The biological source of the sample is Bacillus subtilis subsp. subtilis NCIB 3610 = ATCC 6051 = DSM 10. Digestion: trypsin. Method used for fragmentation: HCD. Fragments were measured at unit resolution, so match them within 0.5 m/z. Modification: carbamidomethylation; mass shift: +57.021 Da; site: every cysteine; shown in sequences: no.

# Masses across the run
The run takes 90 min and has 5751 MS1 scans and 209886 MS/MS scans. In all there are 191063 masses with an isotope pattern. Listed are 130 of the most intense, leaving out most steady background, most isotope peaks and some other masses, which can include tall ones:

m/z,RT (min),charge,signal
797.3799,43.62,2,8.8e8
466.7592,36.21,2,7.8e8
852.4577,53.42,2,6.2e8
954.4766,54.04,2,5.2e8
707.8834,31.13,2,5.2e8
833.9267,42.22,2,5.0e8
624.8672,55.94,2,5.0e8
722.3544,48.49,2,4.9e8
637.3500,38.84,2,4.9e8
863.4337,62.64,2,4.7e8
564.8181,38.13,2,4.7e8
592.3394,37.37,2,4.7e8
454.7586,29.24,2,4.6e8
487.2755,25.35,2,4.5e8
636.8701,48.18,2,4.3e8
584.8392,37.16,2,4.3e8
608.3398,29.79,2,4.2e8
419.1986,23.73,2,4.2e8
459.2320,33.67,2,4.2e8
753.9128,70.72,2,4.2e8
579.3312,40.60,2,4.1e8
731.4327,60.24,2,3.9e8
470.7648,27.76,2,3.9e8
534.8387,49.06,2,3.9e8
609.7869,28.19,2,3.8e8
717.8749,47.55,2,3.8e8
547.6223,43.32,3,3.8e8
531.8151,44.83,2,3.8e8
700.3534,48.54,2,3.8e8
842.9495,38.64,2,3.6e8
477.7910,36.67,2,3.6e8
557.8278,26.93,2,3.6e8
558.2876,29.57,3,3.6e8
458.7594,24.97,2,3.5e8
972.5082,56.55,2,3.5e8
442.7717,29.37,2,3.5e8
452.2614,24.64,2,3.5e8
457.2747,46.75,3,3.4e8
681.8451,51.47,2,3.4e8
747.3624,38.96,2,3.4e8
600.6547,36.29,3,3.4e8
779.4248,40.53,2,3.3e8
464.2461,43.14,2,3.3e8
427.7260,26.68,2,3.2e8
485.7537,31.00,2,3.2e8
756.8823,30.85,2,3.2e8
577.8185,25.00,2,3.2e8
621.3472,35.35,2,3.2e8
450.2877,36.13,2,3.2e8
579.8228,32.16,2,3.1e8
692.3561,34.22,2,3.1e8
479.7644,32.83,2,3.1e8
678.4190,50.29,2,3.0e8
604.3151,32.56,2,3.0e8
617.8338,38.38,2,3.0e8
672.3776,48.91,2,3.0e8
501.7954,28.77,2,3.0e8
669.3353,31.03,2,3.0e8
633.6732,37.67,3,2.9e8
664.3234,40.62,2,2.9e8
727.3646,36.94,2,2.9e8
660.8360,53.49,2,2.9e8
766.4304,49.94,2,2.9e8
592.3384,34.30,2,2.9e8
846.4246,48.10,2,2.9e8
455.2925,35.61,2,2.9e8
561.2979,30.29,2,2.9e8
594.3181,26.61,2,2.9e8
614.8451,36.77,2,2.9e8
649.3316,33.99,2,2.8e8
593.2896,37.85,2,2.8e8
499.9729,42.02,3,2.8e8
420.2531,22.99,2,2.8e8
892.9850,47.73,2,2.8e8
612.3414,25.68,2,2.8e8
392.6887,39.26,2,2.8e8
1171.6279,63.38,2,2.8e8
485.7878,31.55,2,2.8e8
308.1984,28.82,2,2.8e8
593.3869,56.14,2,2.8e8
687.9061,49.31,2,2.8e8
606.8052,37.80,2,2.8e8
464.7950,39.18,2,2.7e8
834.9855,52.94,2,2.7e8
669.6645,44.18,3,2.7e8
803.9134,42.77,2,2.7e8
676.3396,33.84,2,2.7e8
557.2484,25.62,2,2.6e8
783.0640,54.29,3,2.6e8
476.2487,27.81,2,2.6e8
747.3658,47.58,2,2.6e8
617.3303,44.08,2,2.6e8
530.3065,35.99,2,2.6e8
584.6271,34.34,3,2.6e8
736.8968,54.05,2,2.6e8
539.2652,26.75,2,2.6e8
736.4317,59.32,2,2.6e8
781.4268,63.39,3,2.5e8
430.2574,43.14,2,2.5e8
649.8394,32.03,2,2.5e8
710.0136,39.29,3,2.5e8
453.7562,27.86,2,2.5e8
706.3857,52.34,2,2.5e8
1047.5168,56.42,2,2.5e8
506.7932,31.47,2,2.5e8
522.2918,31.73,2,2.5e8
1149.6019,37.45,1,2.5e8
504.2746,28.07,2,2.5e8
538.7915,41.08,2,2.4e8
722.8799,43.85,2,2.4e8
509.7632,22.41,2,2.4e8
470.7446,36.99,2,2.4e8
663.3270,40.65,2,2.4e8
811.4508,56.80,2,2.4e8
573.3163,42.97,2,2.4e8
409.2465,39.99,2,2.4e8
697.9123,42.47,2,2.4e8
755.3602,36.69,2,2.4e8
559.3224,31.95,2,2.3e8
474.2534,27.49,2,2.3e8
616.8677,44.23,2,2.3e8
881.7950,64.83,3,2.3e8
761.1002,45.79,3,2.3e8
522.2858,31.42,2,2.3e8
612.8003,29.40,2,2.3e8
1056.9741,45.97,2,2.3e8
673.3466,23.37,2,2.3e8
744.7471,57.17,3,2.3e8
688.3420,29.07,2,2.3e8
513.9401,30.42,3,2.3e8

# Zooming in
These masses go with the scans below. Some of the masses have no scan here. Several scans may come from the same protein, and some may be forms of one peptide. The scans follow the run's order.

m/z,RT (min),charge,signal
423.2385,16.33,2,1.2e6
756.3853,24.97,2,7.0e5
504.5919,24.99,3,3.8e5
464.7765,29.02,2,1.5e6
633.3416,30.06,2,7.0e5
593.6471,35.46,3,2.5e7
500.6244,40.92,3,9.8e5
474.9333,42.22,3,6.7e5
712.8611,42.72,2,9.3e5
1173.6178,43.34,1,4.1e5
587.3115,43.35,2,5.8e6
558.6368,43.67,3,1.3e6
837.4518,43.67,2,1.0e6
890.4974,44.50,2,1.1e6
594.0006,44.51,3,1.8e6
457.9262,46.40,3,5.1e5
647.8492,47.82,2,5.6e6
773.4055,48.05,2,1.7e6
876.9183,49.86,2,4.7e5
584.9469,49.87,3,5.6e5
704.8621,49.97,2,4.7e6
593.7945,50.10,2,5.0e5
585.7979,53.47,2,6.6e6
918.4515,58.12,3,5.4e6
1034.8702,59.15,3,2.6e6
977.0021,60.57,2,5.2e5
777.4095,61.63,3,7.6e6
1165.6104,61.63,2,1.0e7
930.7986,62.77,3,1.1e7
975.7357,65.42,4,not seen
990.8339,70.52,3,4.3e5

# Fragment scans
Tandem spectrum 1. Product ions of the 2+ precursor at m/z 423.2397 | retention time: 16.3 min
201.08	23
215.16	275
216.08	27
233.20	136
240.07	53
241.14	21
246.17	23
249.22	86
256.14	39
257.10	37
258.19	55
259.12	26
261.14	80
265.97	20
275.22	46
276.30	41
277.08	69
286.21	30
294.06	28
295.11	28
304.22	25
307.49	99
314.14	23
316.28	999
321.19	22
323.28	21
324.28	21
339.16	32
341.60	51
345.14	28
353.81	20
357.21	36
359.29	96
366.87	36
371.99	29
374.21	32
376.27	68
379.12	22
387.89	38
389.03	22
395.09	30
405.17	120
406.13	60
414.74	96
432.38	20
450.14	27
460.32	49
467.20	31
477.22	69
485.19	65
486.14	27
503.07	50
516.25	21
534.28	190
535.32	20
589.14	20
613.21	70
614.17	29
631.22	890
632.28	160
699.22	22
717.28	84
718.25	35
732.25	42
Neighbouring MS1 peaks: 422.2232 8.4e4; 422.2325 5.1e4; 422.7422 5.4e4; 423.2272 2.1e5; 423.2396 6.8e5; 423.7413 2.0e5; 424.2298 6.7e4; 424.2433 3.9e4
Peak annotations: 275.22 y2 | 376.27 y3 | 477.22 y4 | 534.28 y5 | 631.22 y6 | 316.28 y6++ | 215.16 b2 | 258.19 y2-NH3 | 359.29 y3-NH3 | 516.25 y5-H2O | 535.32 y5 M+1 | 632.28 y6 M+1
Best match: ITPGTTQK, probability 99%
From: SPbeta prophage-derived uncharacterized protein YopQ (yopQ, O34448)

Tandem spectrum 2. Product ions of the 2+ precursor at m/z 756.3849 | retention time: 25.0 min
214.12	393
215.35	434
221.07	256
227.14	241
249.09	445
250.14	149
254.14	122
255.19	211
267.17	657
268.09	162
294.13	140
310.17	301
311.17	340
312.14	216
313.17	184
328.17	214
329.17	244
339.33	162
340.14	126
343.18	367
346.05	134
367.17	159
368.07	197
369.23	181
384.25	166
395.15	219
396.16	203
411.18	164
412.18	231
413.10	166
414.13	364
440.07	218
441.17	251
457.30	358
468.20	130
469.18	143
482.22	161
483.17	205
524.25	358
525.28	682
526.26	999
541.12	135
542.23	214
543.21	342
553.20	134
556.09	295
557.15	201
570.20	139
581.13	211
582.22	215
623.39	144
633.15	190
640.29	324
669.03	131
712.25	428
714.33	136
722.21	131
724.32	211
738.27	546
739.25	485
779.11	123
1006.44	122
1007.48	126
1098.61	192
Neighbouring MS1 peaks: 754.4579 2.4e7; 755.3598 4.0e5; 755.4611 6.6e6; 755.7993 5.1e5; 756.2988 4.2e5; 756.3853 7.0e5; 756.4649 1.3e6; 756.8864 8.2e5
Peak annotations: 343.18 y3 | 457.30 y4 | 570.20 y5 | 1098.61 y10 | 623.39 y11++ | 267.17 b2 | 414.13 b3 | 249.09 b2-H2O | 581.13 b5-H2O | 582.22 b5-NH3
Best match: EHFGQQNTINPVK, probability 90%
From: SPbeta prophage-derived uncharacterized protein YopQ (yopQ, O34448)

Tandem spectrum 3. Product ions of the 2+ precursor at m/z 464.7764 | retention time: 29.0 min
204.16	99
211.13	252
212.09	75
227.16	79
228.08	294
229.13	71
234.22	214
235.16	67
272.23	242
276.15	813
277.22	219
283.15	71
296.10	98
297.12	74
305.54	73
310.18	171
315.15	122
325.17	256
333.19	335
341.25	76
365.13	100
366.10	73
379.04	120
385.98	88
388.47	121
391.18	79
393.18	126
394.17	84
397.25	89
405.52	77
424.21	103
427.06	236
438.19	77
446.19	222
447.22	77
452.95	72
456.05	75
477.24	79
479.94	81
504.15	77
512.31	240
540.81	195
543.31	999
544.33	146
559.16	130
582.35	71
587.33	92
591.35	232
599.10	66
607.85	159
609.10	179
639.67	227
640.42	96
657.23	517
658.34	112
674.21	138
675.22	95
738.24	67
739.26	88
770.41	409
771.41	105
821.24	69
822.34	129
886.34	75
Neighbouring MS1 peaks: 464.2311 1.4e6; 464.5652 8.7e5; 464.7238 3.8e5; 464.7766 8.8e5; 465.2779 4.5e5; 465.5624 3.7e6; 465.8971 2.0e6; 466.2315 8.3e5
Peak annotations: 234.22 y2 | 333.19 y3 | 446.19 y4 | 543.31 y5 | 657.23 y6 | 770.41 y7 | 315.15 y3-H2O | 272.23 b3 or y5++ | 385.98 b4 or y7++ | 447.22 y4 M+1 | 544.33 y5 M+1 | 658.34 y6 M+1 | 771.41 y7 M+1
Best match: SALNPIVSK, probability 99%
From: Uncharacterized HTH-type transcriptional regulator YerO (yerO, O31500)

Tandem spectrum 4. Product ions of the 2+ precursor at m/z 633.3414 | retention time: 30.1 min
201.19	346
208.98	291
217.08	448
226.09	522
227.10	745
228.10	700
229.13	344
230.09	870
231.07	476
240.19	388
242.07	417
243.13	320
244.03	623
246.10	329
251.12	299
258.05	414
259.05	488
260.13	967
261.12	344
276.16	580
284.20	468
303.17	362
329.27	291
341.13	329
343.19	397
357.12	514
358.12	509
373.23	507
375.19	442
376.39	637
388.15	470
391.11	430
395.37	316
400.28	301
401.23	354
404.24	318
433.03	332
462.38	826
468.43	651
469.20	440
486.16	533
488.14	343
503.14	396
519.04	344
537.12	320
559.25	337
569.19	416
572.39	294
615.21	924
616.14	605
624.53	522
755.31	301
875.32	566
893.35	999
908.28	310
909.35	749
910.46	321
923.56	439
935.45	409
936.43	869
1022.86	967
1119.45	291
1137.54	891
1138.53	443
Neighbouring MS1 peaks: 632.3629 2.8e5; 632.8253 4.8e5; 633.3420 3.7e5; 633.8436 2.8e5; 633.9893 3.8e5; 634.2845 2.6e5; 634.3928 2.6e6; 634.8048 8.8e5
Peak annotations: 260.13 y2 | 373.23 y3 | 488.14 y4 | 559.25 y5 | 1137.54 y10 | 244.03 b2 | 391.11 b3 | 893.35 b8 | 1119.45 b10 | 226.09 b2-H2O | 227.10 b2-NH3 | 875.32 y8 or b8-H2O | 624.53 parent-H2O++ | 1138.53 y10 M+1
Best match: KDFSTQADILK, probability 99%
From: SPbeta prophage-derived uncharacterized protein YopQ (yopQ, O34448)

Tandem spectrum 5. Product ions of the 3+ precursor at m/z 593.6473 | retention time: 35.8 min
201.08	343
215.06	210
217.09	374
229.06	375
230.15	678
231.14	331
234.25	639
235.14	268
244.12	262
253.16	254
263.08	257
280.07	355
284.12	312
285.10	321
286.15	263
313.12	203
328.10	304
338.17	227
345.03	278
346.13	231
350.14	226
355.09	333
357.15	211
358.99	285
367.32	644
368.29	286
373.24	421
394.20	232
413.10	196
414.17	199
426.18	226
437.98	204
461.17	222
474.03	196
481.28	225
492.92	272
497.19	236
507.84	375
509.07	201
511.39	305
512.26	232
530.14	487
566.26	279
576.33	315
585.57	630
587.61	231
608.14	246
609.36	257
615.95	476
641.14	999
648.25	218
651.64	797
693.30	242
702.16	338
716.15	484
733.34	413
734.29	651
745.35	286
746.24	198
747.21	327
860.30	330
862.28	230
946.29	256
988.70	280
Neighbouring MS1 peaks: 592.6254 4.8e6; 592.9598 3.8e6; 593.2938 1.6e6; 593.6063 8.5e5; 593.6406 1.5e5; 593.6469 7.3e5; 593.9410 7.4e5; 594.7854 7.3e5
Peak annotations: none made
Best match: no reliable match

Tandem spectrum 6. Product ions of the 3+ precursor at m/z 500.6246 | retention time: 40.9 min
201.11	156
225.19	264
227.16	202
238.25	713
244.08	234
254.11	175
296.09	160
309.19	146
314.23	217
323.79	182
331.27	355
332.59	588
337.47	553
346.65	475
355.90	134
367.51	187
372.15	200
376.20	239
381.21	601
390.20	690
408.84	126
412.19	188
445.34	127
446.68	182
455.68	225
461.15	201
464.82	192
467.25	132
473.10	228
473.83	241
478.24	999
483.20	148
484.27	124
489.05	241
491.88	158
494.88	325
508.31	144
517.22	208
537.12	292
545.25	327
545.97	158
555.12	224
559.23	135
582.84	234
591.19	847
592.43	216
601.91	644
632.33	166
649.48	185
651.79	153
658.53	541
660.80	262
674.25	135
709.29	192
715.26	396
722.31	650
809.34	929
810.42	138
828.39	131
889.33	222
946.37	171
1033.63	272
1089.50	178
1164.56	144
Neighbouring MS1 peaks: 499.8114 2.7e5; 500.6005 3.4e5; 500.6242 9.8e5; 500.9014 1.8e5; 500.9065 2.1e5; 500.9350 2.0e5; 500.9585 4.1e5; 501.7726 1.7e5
Peak annotations: 412.19 y3 | 674.25 y5 | 889.33 y7 | 445.34 y7++ | 1089.50 y9 | 601.91 y10++ | 658.53 y11++ | 715.26 y12++ | 478.24 b9-H2O++ | 545.25 y9++ or b10++ | 494.88 parent-H2O+++
Best match: ALILSLSQFDHKK, probability 99%
From: Uncharacterized HTH-type transcriptional regulator YerO (yerO, O31500)

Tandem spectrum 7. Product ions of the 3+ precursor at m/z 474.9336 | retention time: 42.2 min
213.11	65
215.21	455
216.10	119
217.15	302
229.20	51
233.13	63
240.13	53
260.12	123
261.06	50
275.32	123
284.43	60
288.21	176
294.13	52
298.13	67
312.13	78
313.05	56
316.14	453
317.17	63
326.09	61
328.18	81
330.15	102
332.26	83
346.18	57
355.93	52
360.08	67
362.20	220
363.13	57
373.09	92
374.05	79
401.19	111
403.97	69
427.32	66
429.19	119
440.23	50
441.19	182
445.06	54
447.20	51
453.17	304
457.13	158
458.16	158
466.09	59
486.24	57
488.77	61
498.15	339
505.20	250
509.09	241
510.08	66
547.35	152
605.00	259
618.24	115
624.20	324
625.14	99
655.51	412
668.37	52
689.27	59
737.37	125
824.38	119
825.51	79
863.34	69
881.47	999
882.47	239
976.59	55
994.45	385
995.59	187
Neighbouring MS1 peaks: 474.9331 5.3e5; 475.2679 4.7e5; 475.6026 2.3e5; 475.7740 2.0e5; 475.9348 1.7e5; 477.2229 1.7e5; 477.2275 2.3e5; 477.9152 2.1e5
Peak annotations: 275.32 y2 | 362.20 y3 | 509.09 y4 | 624.20 y5 | 737.37 y6 | 824.38 y7 | 881.47 y8 | 441.19 y8++ | 994.45 y9 | 498.15 y9++ | 332.26 y9+++ | 547.35 y10++ | 605.00 y11++ | 655.51 y12++ | 215.21 b2 | 330.15 b3 | 429.19 b4 | 458.16 b9++ | 312.13 b3-H2O | 668.37 b7-H2O | 401.19 a4 | 363.13 y3 M+1 | 510.08 y4 M+1 | 625.14 y5 M+1 | 825.51 y7 M+1 | 882.47 y8 M+1 | 995.59 y9 M+1
Best match: ITDVLGSIDFSKK, probability 99%
From: SPbeta prophage-derived uncharacterized protein YopQ (yopQ, O34448)

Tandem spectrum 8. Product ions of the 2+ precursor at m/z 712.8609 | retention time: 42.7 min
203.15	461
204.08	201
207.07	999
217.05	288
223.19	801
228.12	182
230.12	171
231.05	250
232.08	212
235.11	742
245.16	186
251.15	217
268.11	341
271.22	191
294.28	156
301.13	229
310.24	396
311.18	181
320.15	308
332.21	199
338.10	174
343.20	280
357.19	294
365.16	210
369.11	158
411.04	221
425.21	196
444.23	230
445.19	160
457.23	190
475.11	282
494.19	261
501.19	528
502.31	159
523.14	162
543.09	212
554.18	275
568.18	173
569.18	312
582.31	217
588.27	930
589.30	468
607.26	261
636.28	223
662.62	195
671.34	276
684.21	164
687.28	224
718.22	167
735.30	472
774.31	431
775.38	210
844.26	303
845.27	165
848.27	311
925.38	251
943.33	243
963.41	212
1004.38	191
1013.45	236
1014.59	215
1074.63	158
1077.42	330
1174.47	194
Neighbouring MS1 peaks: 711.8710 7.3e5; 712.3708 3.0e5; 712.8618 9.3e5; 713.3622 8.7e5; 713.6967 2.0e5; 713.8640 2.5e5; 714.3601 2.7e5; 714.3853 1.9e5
Peak annotations: 365.16 y3 | 494.19 y4 | 607.26 y5 | 735.30 y6 | 848.27 y7 | 963.41 y8 | 1077.42 y9 | 235.11 b2 | 217.05 b2-H2O | 444.23 b4-H2O | 207.07 a2 | 320.15 a3
Best match: SFINDIQLEM(ox)AK, probability 99%
From: SPbeta prophage-derived uncharacterized protein YopQ (yopQ, O34448)

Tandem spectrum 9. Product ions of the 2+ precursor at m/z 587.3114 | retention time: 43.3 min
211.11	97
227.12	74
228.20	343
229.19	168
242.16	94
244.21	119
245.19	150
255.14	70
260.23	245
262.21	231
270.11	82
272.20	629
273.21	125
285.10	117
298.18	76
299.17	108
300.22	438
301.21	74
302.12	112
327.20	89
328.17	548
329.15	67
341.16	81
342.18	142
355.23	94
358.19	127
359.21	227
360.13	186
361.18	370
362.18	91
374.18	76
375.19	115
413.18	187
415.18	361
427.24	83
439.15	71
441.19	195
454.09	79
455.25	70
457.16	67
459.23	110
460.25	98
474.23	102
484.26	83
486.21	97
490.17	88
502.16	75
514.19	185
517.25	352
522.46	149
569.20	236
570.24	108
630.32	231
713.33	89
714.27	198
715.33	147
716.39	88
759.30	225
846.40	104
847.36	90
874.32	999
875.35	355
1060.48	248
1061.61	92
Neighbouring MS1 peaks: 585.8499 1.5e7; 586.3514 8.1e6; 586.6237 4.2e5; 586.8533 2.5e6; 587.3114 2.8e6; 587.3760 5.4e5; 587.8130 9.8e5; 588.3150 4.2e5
Peak annotations: 262.21 y2 | 361.18 y3 | 460.25 y4 | 517.25 y5 | 630.32 y6 | 759.30 y7 | 874.32 y8 | 1060.48 y9 | 300.22 b2 | 415.18 b3 | 714.27 b6 | 272.20 a2 | 362.18 y3 M+1 | 875.35 y8 M+1 | 1061.61 y9 M+1
Best match: LWDELGVVDK, probability 99%
From: SPbeta prophage-derived uncharacterized protein YopQ (yopQ, O34448)

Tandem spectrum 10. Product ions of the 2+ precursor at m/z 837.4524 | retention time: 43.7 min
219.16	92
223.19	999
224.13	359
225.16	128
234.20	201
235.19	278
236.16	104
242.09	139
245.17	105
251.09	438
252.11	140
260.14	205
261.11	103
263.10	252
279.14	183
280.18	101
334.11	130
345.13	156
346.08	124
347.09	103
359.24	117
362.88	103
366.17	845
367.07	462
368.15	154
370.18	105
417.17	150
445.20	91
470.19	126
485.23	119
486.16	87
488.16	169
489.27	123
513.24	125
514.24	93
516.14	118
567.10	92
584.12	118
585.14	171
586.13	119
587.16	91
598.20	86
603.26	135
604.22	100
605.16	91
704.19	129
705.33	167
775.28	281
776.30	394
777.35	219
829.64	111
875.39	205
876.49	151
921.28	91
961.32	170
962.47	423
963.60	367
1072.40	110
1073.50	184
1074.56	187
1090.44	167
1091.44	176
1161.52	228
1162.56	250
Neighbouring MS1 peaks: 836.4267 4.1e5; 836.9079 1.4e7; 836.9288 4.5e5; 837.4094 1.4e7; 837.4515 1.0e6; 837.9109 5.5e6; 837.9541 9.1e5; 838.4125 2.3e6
Peak annotations: 234.20 y2 | 242.09 b2 | 370.18 b3 | 598.20 b5 | 345.13 y3-H2O
Best match: KLQLDGVSLDELESK, probability 90%
From: SPbeta prophage-derived uncharacterized protein YopQ (yopQ, O34448)

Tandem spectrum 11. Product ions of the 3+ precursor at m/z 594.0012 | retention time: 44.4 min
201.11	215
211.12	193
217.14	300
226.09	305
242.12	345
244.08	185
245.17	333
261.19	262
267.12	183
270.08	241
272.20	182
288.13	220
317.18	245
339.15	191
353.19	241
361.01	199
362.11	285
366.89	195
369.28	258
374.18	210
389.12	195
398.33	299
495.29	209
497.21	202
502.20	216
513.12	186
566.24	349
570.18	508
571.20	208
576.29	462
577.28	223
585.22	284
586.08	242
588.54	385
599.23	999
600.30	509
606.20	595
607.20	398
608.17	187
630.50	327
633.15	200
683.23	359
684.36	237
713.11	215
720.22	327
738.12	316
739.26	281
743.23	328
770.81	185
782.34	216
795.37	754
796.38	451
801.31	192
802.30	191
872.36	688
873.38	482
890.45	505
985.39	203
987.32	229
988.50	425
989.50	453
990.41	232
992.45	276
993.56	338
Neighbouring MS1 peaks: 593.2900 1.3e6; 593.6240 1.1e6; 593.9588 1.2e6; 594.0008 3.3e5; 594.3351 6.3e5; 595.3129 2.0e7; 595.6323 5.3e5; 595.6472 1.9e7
Peak annotations: 261.19 y2 | 374.18 y3 | 502.20 y4 | 599.23 y5 | 795.37 y7 | 398.33 y7++ | 576.29 y10++ | 633.15 y11++ | 242.12 b2 | 743.23 b7 | 872.36 b8 | 985.39 b9 | 244.08 y2-NH3 | 353.19 b3-H2O | 497.21 b5-H2O | 600.30 y5 M+1 | 796.38 y7 M+1 | 873.38 b8 M+1
Best match: KLEGSDIEIPVPQLNK, probability 99%
From: SPbeta prophage-derived uncharacterized protein YopQ (yopQ, O34448)

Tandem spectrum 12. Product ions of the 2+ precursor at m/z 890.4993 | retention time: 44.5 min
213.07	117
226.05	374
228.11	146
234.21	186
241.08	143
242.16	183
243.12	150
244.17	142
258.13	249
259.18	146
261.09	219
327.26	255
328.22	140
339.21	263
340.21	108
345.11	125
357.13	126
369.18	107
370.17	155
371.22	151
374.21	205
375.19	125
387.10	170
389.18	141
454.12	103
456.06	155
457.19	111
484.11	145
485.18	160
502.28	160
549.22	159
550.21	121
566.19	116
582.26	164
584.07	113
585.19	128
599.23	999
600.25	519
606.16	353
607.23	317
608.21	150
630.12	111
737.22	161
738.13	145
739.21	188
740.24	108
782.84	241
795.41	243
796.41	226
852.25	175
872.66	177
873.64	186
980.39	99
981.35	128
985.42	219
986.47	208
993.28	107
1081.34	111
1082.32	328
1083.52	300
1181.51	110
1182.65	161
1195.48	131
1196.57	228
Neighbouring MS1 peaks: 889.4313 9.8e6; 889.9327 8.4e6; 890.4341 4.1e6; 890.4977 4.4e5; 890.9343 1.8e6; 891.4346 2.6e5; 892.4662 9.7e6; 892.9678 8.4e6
The same neutral mass as scan 11, at another charge and at about the same time. Recurring here: that scan's b2, b9, y2, y3, y4, y5 and y7.
Peak annotations: 261.09 y2 | 374.21 y3 | 502.28 y4 | 599.23 y5 | 795.41 y7 | 242.16 b2 | 630.12 b6 | 985.42 b9 | 1082.32 b10 | 1181.51 b11 | 357.13 y3-NH3 | 485.18 y4-NH3 | 582.26 y5-NH3 | 600.25 y5 M+1
Best match: KLEGSDIEIPVPQLNK, probability 99%
From: SPbeta prophage-derived uncharacterized protein YopQ (yopQ, O34448)

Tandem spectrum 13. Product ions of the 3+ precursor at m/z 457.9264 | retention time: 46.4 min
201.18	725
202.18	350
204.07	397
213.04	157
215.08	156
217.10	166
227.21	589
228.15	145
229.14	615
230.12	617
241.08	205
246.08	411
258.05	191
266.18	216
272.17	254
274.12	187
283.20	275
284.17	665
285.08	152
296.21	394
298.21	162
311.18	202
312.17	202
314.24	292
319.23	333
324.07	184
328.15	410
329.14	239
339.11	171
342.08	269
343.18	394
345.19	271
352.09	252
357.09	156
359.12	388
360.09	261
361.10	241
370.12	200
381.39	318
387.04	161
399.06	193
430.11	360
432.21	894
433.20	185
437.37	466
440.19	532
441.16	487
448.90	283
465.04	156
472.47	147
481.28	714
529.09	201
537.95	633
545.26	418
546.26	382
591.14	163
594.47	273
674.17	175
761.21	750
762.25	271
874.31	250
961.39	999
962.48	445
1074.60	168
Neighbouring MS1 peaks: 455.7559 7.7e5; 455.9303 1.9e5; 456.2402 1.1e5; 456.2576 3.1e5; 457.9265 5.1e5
Against scan 6, the neutral mass is about 128.09 Da lighter. Shifted by that mass, divided by the ion's charge: that scan's y3 to 284.17 (y2 here), y7 to 761.21 (y6 here), y7++ to 381.39 (y6++ here), y9 to 961.39 (y8 here), y10++ to 537.95 (y9++ here).
Peak annotations: 284.17 y2 | 399.06 y3 | 674.17 y5 | 761.21 y6 | 381.39 y6++ | 874.31 y7 | 961.39 y8 | 481.28 y8++ | 1074.60 y9 | 537.95 y9++ | 359.12 y9+++ | 594.47 y10++ | 298.21 b3 | 545.26 b10++ | 266.18 y2-H2O | 762.25 y6 M+1 | 962.48 y8 M+1
Best match: ALILSLSQFDHK, probability 99%
From: Uncharacterized HTH-type transcriptional regulator YerO (yerO, O31500)

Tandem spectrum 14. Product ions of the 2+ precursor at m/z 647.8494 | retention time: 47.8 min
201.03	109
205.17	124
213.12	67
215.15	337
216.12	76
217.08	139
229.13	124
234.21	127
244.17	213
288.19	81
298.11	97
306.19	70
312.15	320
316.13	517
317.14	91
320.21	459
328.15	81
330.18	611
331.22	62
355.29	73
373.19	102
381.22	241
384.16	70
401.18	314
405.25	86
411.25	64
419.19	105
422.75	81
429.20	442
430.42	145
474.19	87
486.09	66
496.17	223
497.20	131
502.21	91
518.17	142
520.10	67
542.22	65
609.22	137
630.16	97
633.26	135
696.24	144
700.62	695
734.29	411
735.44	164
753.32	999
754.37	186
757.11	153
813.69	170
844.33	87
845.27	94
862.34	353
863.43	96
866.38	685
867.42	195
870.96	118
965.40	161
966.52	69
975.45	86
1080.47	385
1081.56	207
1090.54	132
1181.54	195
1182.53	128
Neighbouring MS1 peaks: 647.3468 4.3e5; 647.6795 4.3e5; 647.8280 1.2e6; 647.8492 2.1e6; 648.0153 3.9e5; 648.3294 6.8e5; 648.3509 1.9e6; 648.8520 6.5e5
Against scan 7, the neutral mass is about 128.09 Da lighter. The peaks in common include scan 7's b2, b3 and b4. Shifted by that mass: that scan's y3 to 234.21 (y2 here), y4 to 381.22 (y3 here), y5 to 496.17 (y4 here), y6 to 609.22 (y5 here), y7 to 696.24 (y6 here).
Peak annotations: 234.21 y2 | 381.22 y3 | 496.17 y4 | 609.22 y5 | 696.24 y6 | 753.32 y7 | 866.38 y8 | 965.40 y9 | 1080.47 y10 | 1181.54 y11 | 215.15 b2 | 330.18 b3 | 429.20 b4 | 542.22 b5 | 217.08 y2-NH3 | 312.15 b3-H2O | 411.25 b4-H2O | 401.18 a4 | 754.37 y7 M+1 | 867.42 y8 M+1 | 966.52 y9 M+1 | 1081.56 y10 M+1 | 1182.53 y11 M+1
Best match: ITDVLGSIDFSK, probability 99%
From: SPbeta prophage-derived uncharacterized protein YopQ (yopQ, O34448)

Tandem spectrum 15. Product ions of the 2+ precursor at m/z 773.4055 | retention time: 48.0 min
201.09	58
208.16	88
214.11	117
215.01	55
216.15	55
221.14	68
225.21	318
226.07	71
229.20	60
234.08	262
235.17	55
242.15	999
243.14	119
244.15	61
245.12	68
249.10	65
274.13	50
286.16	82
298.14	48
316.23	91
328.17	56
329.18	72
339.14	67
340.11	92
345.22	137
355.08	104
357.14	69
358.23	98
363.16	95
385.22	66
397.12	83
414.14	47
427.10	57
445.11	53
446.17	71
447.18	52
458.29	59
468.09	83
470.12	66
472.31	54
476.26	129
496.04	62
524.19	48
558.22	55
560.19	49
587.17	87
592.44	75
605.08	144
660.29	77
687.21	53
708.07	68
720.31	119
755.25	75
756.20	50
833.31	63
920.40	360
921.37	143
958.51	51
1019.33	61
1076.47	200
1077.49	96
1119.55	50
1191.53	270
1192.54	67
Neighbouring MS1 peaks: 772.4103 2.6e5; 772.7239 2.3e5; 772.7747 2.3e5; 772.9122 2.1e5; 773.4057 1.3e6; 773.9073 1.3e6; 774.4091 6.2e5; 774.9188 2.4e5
Relative to scan 10, the neutral mass is about 128.09 Da lighter. Recurring here: that scan's y2. Shifted by that mass: scan 10's b3 to 242.15 (b2 here), b5 to 470.12 (b4 here).
Peak annotations: 234.08 y2 | 363.16 y3 | 476.26 y4 | 605.08 y5 | 720.31 y6 | 833.31 y7 | 920.40 y8 | 1076.47 y10 | 1191.53 y11 | 242.15 b2 | 355.08 b3 | 470.12 b4 | 345.22 y3-H2O | 458.29 y4-H2O | 225.21 b2-NH3 | 214.11 a2 | 587.17 y5-H2O or y11-H2O++ | 921.37 y8 M+1 | 1077.49 y10 M+1 | 1192.54 y11 M+1
Best match: LQLDGVSLDELESK, probability 99%
From: SPbeta prophage-derived uncharacterized protein YopQ (yopQ, O34448)

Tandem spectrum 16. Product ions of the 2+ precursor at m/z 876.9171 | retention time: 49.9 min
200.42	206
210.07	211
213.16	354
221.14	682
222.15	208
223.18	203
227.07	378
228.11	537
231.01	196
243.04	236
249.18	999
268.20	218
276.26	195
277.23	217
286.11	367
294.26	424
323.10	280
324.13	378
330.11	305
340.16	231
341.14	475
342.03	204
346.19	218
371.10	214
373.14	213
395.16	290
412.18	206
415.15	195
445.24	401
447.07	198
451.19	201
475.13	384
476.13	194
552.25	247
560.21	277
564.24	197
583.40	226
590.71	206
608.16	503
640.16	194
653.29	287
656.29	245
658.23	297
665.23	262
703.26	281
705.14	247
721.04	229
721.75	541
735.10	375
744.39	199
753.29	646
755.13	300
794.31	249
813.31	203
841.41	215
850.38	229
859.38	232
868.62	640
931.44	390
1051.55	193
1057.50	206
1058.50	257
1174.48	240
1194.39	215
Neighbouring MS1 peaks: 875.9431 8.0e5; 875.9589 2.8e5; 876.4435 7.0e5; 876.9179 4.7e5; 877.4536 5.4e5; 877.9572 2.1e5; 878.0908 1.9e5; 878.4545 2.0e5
Peak annotations: 294.26 y2 | 395.16 y3 | 653.29 y5 | 583.40 y9++ | 753.29 y12++ | 249.18 b2 | 346.19 b3 | 475.13 b4 | 703.26 b6 | 231.01 b2-H2O | 221.14 a2 | 447.07 a4 | 560.21 a5
Best match: (pyro)-QHPELDHLFEETFK, probability 99%
From: SPbeta prophage-derived uncharacterized protein YopQ (yopQ, O34448)

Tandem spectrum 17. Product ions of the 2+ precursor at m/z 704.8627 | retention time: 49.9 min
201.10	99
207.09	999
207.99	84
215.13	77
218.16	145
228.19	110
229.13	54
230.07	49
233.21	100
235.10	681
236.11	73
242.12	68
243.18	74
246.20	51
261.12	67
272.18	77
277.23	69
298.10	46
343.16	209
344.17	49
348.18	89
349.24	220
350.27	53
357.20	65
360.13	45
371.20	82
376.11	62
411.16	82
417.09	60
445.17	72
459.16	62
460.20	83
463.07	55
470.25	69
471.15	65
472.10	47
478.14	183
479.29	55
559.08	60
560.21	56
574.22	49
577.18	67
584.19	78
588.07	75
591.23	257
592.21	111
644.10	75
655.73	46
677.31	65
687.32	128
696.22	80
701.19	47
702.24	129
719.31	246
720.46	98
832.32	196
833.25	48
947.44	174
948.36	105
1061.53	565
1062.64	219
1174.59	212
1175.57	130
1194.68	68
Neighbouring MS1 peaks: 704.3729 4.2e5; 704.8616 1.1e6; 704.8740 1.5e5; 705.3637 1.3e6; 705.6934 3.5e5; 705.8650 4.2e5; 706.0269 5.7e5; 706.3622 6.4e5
Against scan 8, the neutral mass is about 16.00 Da lighter. Shared peaks include scan 8's b2. Moved by the same mass: that scan's y3 to 349.24, y4 to 478.14, y5 to 591.23, y6 to 719.31, y7 to 832.32.
Peak annotations: 218.16 y2 | 349.24 y3 | 478.14 y4 | 591.23 y5 | 719.31 y6 | 360.13 y6++ | 832.32 y7 | 947.44 y8 | 1061.53 y9 | 1174.59 y10 | 235.10 b2 | 348.18 b3 | 577.18 b5 | 201.10 y2-NH3 | 460.20 y4-H2O | 574.22 y5-NH3 | 702.24 y6-NH3 | 445.17 b4-NH3 | 207.09 a2 | 350.27 y3 M+1 | 479.29 y4 M+1 | 592.21 y5 M+1 | 720.46 y6 M+1 | 833.25 y7 M+1 | 948.36 y8 M+1 | 1062.64 y9 M+1 | 1175.57 y10 M+1
Best match: SFINDIQLEMAK, probability 99%
From: SPbeta prophage-derived uncharacterized protein YopQ (yopQ, O34448)

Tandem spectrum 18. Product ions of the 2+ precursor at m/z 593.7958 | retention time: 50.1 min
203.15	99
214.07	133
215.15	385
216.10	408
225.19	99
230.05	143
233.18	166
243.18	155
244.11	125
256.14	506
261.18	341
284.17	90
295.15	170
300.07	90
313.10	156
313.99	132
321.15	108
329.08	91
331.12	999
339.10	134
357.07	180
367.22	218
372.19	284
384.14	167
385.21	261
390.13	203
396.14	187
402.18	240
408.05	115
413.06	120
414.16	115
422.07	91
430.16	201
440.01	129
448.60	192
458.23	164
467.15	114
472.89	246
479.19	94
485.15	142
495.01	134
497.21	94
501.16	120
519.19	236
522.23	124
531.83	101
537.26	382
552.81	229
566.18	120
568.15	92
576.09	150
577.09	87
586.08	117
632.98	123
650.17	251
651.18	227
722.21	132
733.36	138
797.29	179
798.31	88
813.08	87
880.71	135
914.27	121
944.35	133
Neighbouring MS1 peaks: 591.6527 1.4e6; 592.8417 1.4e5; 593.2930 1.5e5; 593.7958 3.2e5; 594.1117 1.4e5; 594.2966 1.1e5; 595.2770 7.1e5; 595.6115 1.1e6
Peak annotations: 261.18 y2 | 537.26 y4 | 944.35 y7 | 472.89 y7++ | 225.19 b2-H2O | 215.15 a2 | 243.18 b2 or y2-H2O | 372.19 b3-H2O or y3-H2O | 390.13 y3 or b3 | 519.19 b4-H2O or y4-H2O | 650.17 b5 or y5 | 797.29 y6 or b6
Best match: ELFM(ox)LFENK, probability 99%
From: SPbeta prophage-derived uncharacterized protein YopQ (yopQ, O34448)

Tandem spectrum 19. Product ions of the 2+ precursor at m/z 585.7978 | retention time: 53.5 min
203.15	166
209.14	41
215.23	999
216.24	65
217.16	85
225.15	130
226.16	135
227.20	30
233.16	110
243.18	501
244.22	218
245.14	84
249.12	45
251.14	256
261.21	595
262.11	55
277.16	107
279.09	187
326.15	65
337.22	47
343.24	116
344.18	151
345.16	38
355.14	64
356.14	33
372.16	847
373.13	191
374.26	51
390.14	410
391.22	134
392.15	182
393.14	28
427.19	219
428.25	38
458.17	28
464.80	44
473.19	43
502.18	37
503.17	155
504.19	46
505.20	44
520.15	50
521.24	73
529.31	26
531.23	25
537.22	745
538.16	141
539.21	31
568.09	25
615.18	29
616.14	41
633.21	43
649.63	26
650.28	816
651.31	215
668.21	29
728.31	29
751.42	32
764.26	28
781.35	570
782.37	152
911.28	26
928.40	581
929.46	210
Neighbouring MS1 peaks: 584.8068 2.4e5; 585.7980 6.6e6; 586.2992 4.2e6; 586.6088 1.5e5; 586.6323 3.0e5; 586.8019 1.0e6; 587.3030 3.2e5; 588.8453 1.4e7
Relative to scan 18, this peptide measures about 16.00 Da lighter. Shared peaks include that scan's y2 and y4. Moved by the same mass, divided by the ion's charge: scan 18's y7 to 928.40, y7++ to 464.80.
Peak annotations: 261.21 y2 | 537.22 y4 | 650.28 y5 | 781.35 y6 | 928.40 y7 | 464.80 y7++ | 243.18 b2 | 521.24 b4 | 520.15 y4-NH3 | 633.21 y5-NH3 | 225.15 b2-H2O | 372.16 b3-H2O | 503.17 b4-H2O | 215.23 a2 | 390.14 y3 or b3 | 504.19 b4-H2O M+1 | 538.16 y4 M+1 | 651.31 y5 M+1 | 782.37 y6 M+1 | 929.46 y7 M+1
Best match: ELFMLFENK, probability 99%
From: SPbeta prophage-derived uncharacterized protein YopQ (yopQ, O34448)

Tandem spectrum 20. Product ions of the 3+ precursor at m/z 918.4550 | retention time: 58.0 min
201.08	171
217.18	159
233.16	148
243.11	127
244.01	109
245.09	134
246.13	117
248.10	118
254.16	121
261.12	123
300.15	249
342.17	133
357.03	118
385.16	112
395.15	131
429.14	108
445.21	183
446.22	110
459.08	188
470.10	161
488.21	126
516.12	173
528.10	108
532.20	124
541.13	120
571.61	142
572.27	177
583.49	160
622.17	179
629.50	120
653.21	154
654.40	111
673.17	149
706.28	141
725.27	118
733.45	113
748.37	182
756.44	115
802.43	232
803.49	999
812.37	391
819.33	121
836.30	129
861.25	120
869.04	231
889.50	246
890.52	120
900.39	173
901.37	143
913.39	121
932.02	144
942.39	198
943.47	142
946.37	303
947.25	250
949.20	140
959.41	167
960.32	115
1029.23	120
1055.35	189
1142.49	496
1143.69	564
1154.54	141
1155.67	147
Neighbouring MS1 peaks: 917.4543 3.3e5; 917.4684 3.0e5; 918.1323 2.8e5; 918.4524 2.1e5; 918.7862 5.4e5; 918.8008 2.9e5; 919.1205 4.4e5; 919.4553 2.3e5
Peak annotations: 248.10 y2 | 395.15 y3 | 889.50 y8 | 946.37 y9 | 1142.49 y11 | 959.41 y18++ | 217.18 b2 | 459.08 b4 | 836.30 b7 | 949.20 b8 | 622.17 y5 or b5 | 890.52 y8 M+1
Best match: SENQYDVIMVDSTEPVGPAVNLFTK, probability 90%
From: Polyamine aminopropyltransferase (speE, P70998)

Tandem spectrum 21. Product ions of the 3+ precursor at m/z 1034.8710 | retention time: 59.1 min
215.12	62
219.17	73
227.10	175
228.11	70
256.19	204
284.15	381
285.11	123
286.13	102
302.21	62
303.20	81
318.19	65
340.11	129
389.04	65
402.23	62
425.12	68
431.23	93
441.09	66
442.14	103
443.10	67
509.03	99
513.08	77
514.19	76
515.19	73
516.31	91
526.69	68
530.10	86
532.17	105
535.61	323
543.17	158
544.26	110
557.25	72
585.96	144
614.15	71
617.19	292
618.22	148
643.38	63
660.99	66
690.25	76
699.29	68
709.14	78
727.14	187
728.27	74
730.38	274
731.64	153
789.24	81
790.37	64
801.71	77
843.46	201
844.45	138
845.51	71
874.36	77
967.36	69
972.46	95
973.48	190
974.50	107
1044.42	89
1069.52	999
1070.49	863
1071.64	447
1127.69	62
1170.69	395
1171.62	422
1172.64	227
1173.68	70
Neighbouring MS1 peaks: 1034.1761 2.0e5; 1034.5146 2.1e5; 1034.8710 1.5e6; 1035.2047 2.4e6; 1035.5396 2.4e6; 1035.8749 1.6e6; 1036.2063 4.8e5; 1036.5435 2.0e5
Peak annotations: 303.20 y2 | 402.23 y3 | 516.31 y4 | 617.19 y5 | 730.38 y6 | 843.46 y7 | 972.46 y8 | 1069.52 y9 | 535.61 y9++ | 1170.69 y10 | 585.96 y10++ | 442.14 b4 | 557.25 b5 | 614.15 b6 | 874.36 b8 | 973.48 b9 | 1044.42 b10 | 425.12 b4-NH3 | 618.22 y5 M+1 | 844.45 y7 M+1 | 974.50 b9 M+1 | 1070.49 y9 M+1
Best match: ALKEDGIFVAQTDNPWFTPELITNVQR, probability 99%
From: Polyamine aminopropyltransferase (speE, P70998)

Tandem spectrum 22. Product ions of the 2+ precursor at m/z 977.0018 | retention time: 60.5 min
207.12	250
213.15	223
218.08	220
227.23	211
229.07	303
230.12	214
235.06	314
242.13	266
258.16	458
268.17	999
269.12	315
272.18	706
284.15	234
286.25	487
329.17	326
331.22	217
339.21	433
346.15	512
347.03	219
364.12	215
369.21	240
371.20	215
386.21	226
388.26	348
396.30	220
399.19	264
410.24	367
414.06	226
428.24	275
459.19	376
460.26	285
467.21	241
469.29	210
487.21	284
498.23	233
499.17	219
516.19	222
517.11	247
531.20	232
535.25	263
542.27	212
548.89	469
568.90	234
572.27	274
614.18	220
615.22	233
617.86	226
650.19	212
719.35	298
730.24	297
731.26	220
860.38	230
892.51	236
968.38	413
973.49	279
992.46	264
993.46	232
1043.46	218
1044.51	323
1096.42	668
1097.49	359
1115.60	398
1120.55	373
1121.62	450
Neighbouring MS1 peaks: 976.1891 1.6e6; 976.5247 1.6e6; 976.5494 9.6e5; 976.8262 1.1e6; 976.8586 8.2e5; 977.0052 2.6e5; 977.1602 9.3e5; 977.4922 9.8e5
Peak annotations: 218.08 y2 | 331.22 y3 | 388.26 y4 | 487.21 y5 | 650.19 y6 | 1115.60 y10 | 235.06 b2 | 371.20 y4-NH3 | 469.29 y5-H2O | 207.12 a2
Best match: SFVNNYLFFNGYVGLAK, probability 90%
From: SPbeta prophage-derived uncharacterized protein YopQ (yopQ, O34448)

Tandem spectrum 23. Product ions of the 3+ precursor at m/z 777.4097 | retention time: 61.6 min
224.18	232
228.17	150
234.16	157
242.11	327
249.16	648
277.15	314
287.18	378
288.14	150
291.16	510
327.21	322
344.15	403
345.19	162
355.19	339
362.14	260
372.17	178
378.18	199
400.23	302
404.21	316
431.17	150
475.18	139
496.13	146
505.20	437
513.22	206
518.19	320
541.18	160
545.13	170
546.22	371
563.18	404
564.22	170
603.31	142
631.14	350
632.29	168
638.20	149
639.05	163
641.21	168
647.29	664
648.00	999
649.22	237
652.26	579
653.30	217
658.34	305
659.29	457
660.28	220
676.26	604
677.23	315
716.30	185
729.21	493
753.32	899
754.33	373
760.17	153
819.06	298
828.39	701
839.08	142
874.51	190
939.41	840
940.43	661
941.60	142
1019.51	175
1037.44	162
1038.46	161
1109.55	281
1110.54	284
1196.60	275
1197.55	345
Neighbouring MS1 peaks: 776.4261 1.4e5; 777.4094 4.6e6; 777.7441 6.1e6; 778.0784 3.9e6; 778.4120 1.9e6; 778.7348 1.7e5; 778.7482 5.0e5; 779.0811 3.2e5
Peak annotations: 234.16 y2 | 291.16 y3 | 404.21 y4 | 505.20 y5 | 652.26 y6 | 753.32 y7 | 939.41 y8 | 1109.55 y10 | 1196.60 y11 | 647.29 y12++ | 729.21 y13++ | 828.39 y15++ | 277.15 b2 | 378.18 b3 | 563.18 b5 | 676.26 b6 | 874.51 b8 | 1037.44 b9 | 819.06 y15-H2O++ | 431.17 b4-H2O | 545.13 b5-H2O | 659.29 b6-NH3 | 249.16 a2 | 546.22 b5-NH3 or y10-H2O++ | 564.22 b5 M+1 | 653.30 y6 M+1 | 660.28 b6-NH3 M+1 | 677.23 b6 M+1 | 754.33 y7 M+1
Best match: LYTANIPTYPSGLWTFTIGSK, probability 99%
From: Polyamine aminopropyltransferase (speE, P70998)

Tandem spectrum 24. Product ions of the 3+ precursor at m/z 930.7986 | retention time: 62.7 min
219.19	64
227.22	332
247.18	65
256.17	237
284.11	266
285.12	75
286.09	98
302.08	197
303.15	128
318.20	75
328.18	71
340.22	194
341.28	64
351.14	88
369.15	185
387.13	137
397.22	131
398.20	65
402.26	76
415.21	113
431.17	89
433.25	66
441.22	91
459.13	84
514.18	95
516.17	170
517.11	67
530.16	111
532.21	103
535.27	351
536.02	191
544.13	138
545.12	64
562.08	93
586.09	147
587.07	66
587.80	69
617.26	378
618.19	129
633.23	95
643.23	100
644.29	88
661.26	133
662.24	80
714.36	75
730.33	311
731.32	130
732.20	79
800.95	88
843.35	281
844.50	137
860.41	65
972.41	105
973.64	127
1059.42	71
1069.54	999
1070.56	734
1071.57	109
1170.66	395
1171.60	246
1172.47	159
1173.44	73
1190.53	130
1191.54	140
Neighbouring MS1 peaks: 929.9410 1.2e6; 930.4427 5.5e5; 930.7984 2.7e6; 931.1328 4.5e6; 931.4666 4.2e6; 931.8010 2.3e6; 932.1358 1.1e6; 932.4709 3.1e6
Relative to scan 21, the neutral mass is about 312.22 Da lighter. Recurring here: scan 21's y3, y4, y5, y6, y8, y9, y9++ and y10. Shifted by that mass: that scan's b6 to 302.08 (b3 here), b8 to 562.08 (b5 here), b9 to 661.26 (b6 here).
Peak annotations: 303.15 y2 | 402.26 y3 | 516.17 y4 | 617.26 y5 | 730.33 y6 | 972.41 y8 | 1069.54 y9 | 535.27 y9++ | 1170.66 y10 | 800.95 y13++ | 302.08 b3 | 415.21 b4 | 562.08 b5 | 661.26 b6 | 860.41 b8 | 1190.53 b11 | 286.09 y2-NH3 | 284.11 b3-H2O | 397.22 b4-H2O | 544.13 b5-H2O | 643.23 b6-H2O | 714.36 b7-H2O | 1059.42 b10-NH3 | 387.13 a4 | 633.23 a6 | 843.35 b8-NH3 or y7 | 517.11 y4 M+1 | 545.12 b5-H2O M+1 | 618.19 y5 M+1 | 731.32 y6 M+1 | 1070.56 y9 M+1 | 1171.60 y10 M+1
Best match: EDGIFVAQTDNPWFTPELITNVQR, probability 99%
From: Polyamine aminopropyltransferase (speE, P70998)

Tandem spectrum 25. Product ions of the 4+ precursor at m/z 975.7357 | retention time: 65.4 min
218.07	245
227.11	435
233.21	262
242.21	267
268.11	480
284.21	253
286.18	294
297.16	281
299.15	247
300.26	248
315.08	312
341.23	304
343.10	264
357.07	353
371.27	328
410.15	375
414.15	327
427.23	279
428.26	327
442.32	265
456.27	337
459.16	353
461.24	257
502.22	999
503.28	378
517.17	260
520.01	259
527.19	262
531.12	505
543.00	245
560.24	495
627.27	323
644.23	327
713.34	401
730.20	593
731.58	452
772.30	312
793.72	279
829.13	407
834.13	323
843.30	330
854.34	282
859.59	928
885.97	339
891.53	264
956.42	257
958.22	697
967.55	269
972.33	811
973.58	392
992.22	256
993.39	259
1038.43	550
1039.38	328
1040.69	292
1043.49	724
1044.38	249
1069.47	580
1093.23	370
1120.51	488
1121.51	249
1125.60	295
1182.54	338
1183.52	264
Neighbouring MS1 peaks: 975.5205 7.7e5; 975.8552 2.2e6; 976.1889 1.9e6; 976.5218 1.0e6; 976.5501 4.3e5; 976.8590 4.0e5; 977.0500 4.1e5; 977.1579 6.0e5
Peak annotations: none made
Best match: unknown

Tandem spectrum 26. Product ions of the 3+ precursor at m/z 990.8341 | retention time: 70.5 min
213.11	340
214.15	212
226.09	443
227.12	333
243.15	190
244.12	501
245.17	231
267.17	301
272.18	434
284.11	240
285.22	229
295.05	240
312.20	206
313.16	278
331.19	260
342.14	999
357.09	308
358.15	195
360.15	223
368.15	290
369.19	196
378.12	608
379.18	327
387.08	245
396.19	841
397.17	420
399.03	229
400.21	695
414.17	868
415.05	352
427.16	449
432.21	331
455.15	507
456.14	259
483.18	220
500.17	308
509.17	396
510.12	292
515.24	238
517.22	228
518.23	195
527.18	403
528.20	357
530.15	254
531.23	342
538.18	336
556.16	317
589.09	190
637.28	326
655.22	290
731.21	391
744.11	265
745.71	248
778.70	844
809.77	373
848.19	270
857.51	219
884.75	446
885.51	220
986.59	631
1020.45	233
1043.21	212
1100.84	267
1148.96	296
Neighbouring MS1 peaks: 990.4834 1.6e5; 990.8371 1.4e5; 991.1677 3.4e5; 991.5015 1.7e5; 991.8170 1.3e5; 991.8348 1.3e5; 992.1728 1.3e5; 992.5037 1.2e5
Peak annotations: 272.18 y2 | 400.21 y3 | 515.24 y4 | 857.51 y7 | 986.59 y8 | 1043.21 y18++ | 1100.84 y19++ | 809.77 y21+++ | 244.12 b2 | 331.19 b3 | 432.21 b4 | 226.09 b2-H2O | 313.16 b3-H2O | 414.17 b4-H2O
Best match: ENSTLPEDITVSLDVIEEELTQDKPR, probability 90%
From: Uncharacterized HTH-type transcriptional regulator YerO (yerO, O31500)

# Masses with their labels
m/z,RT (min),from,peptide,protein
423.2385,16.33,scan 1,ITPGTTQK,yopQ
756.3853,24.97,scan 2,EHFGQQNTINPVK,yopQ
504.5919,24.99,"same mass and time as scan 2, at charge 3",EHFGQQNTINPVK,yopQ
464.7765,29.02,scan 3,SALNPIVSK,yerO
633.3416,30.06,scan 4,KDFSTQADILK,yopQ
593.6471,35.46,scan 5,unassigned,-
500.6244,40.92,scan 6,ALILSLSQFDHKK,yerO
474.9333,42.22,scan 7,ITDVLGSIDFSKK,yopQ
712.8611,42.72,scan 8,SFINDIQLEM(ox)AK,yopQ
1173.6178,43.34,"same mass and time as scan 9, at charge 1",LWDELGVVDK,yopQ
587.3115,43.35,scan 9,LWDELGVVDK,yopQ
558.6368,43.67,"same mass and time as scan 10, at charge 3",KLQLDGVSLDELESK,yopQ
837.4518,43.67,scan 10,KLQLDGVSLDELESK,yopQ
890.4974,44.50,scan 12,KLEGSDIEIPVPQLNK,yopQ
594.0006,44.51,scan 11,KLEGSDIEIPVPQLNK,yopQ
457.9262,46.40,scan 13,ALILSLSQFDHK,yerO
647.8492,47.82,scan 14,ITDVLGSIDFSK,yopQ
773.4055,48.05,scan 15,LQLDGVSLDELESK,yopQ
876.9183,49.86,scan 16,(pyro)-QHPELDHLFEETFK,yopQ
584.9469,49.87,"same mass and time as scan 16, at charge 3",(pyro)-QHPELDHLFEETFK,yopQ
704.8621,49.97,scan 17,SFINDIQLEMAK,yopQ
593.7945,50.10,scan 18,ELFM(ox)LFENK,yopQ
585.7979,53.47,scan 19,ELFMLFENK,yopQ
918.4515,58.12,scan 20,SENQYDVIMVDSTEPVGPAVNLFTK,speE
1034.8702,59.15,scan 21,ALKEDGIFVAQTDNPWFTPELITNVQR,speE
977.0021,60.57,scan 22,SFVNNYLFFNGYVGLAK,yopQ
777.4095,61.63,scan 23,LYTANIPTYPSGLWTFTIGSK,speE
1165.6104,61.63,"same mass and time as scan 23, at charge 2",LYTANIPTYPSGLWTFTIGSK,speE
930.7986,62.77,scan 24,EDGIFVAQTDNPWFTPELITNVQR,speE
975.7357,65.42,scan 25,unassigned,-
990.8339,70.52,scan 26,ENSTLPEDITVSLDVIEEELTQDKPR,yerO

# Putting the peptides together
- Scans 1, 2, 4, 7, 8, 9, 10, 11, 12, 14, 15, 16, 17, 18, 19 and 22: 13 peptides of SPbeta prophage-derived uncharacterized protein YopQ (yopQ, O34448). These scans cover residues 29-40, 43-50, 134-142, 158-173, 243-256, 269-281, 342-352, 383-427 and 430-439 of its 460 residues.
- Scans 3, 6, 13 and 26: 4 peptides of Uncharacterized HTH-type transcriptional regulator YerO (yerO, O31500). These scans cover residues 195-203, 225-250 and 274-286 of its 289 residues.
- Scans 20, 21, 23 and 24: 4 peptides of Polyamine aminopropyltransferase (speE, P70998). These scans cover residues 146-170, 179-205 and 216-236 of its 276 residues.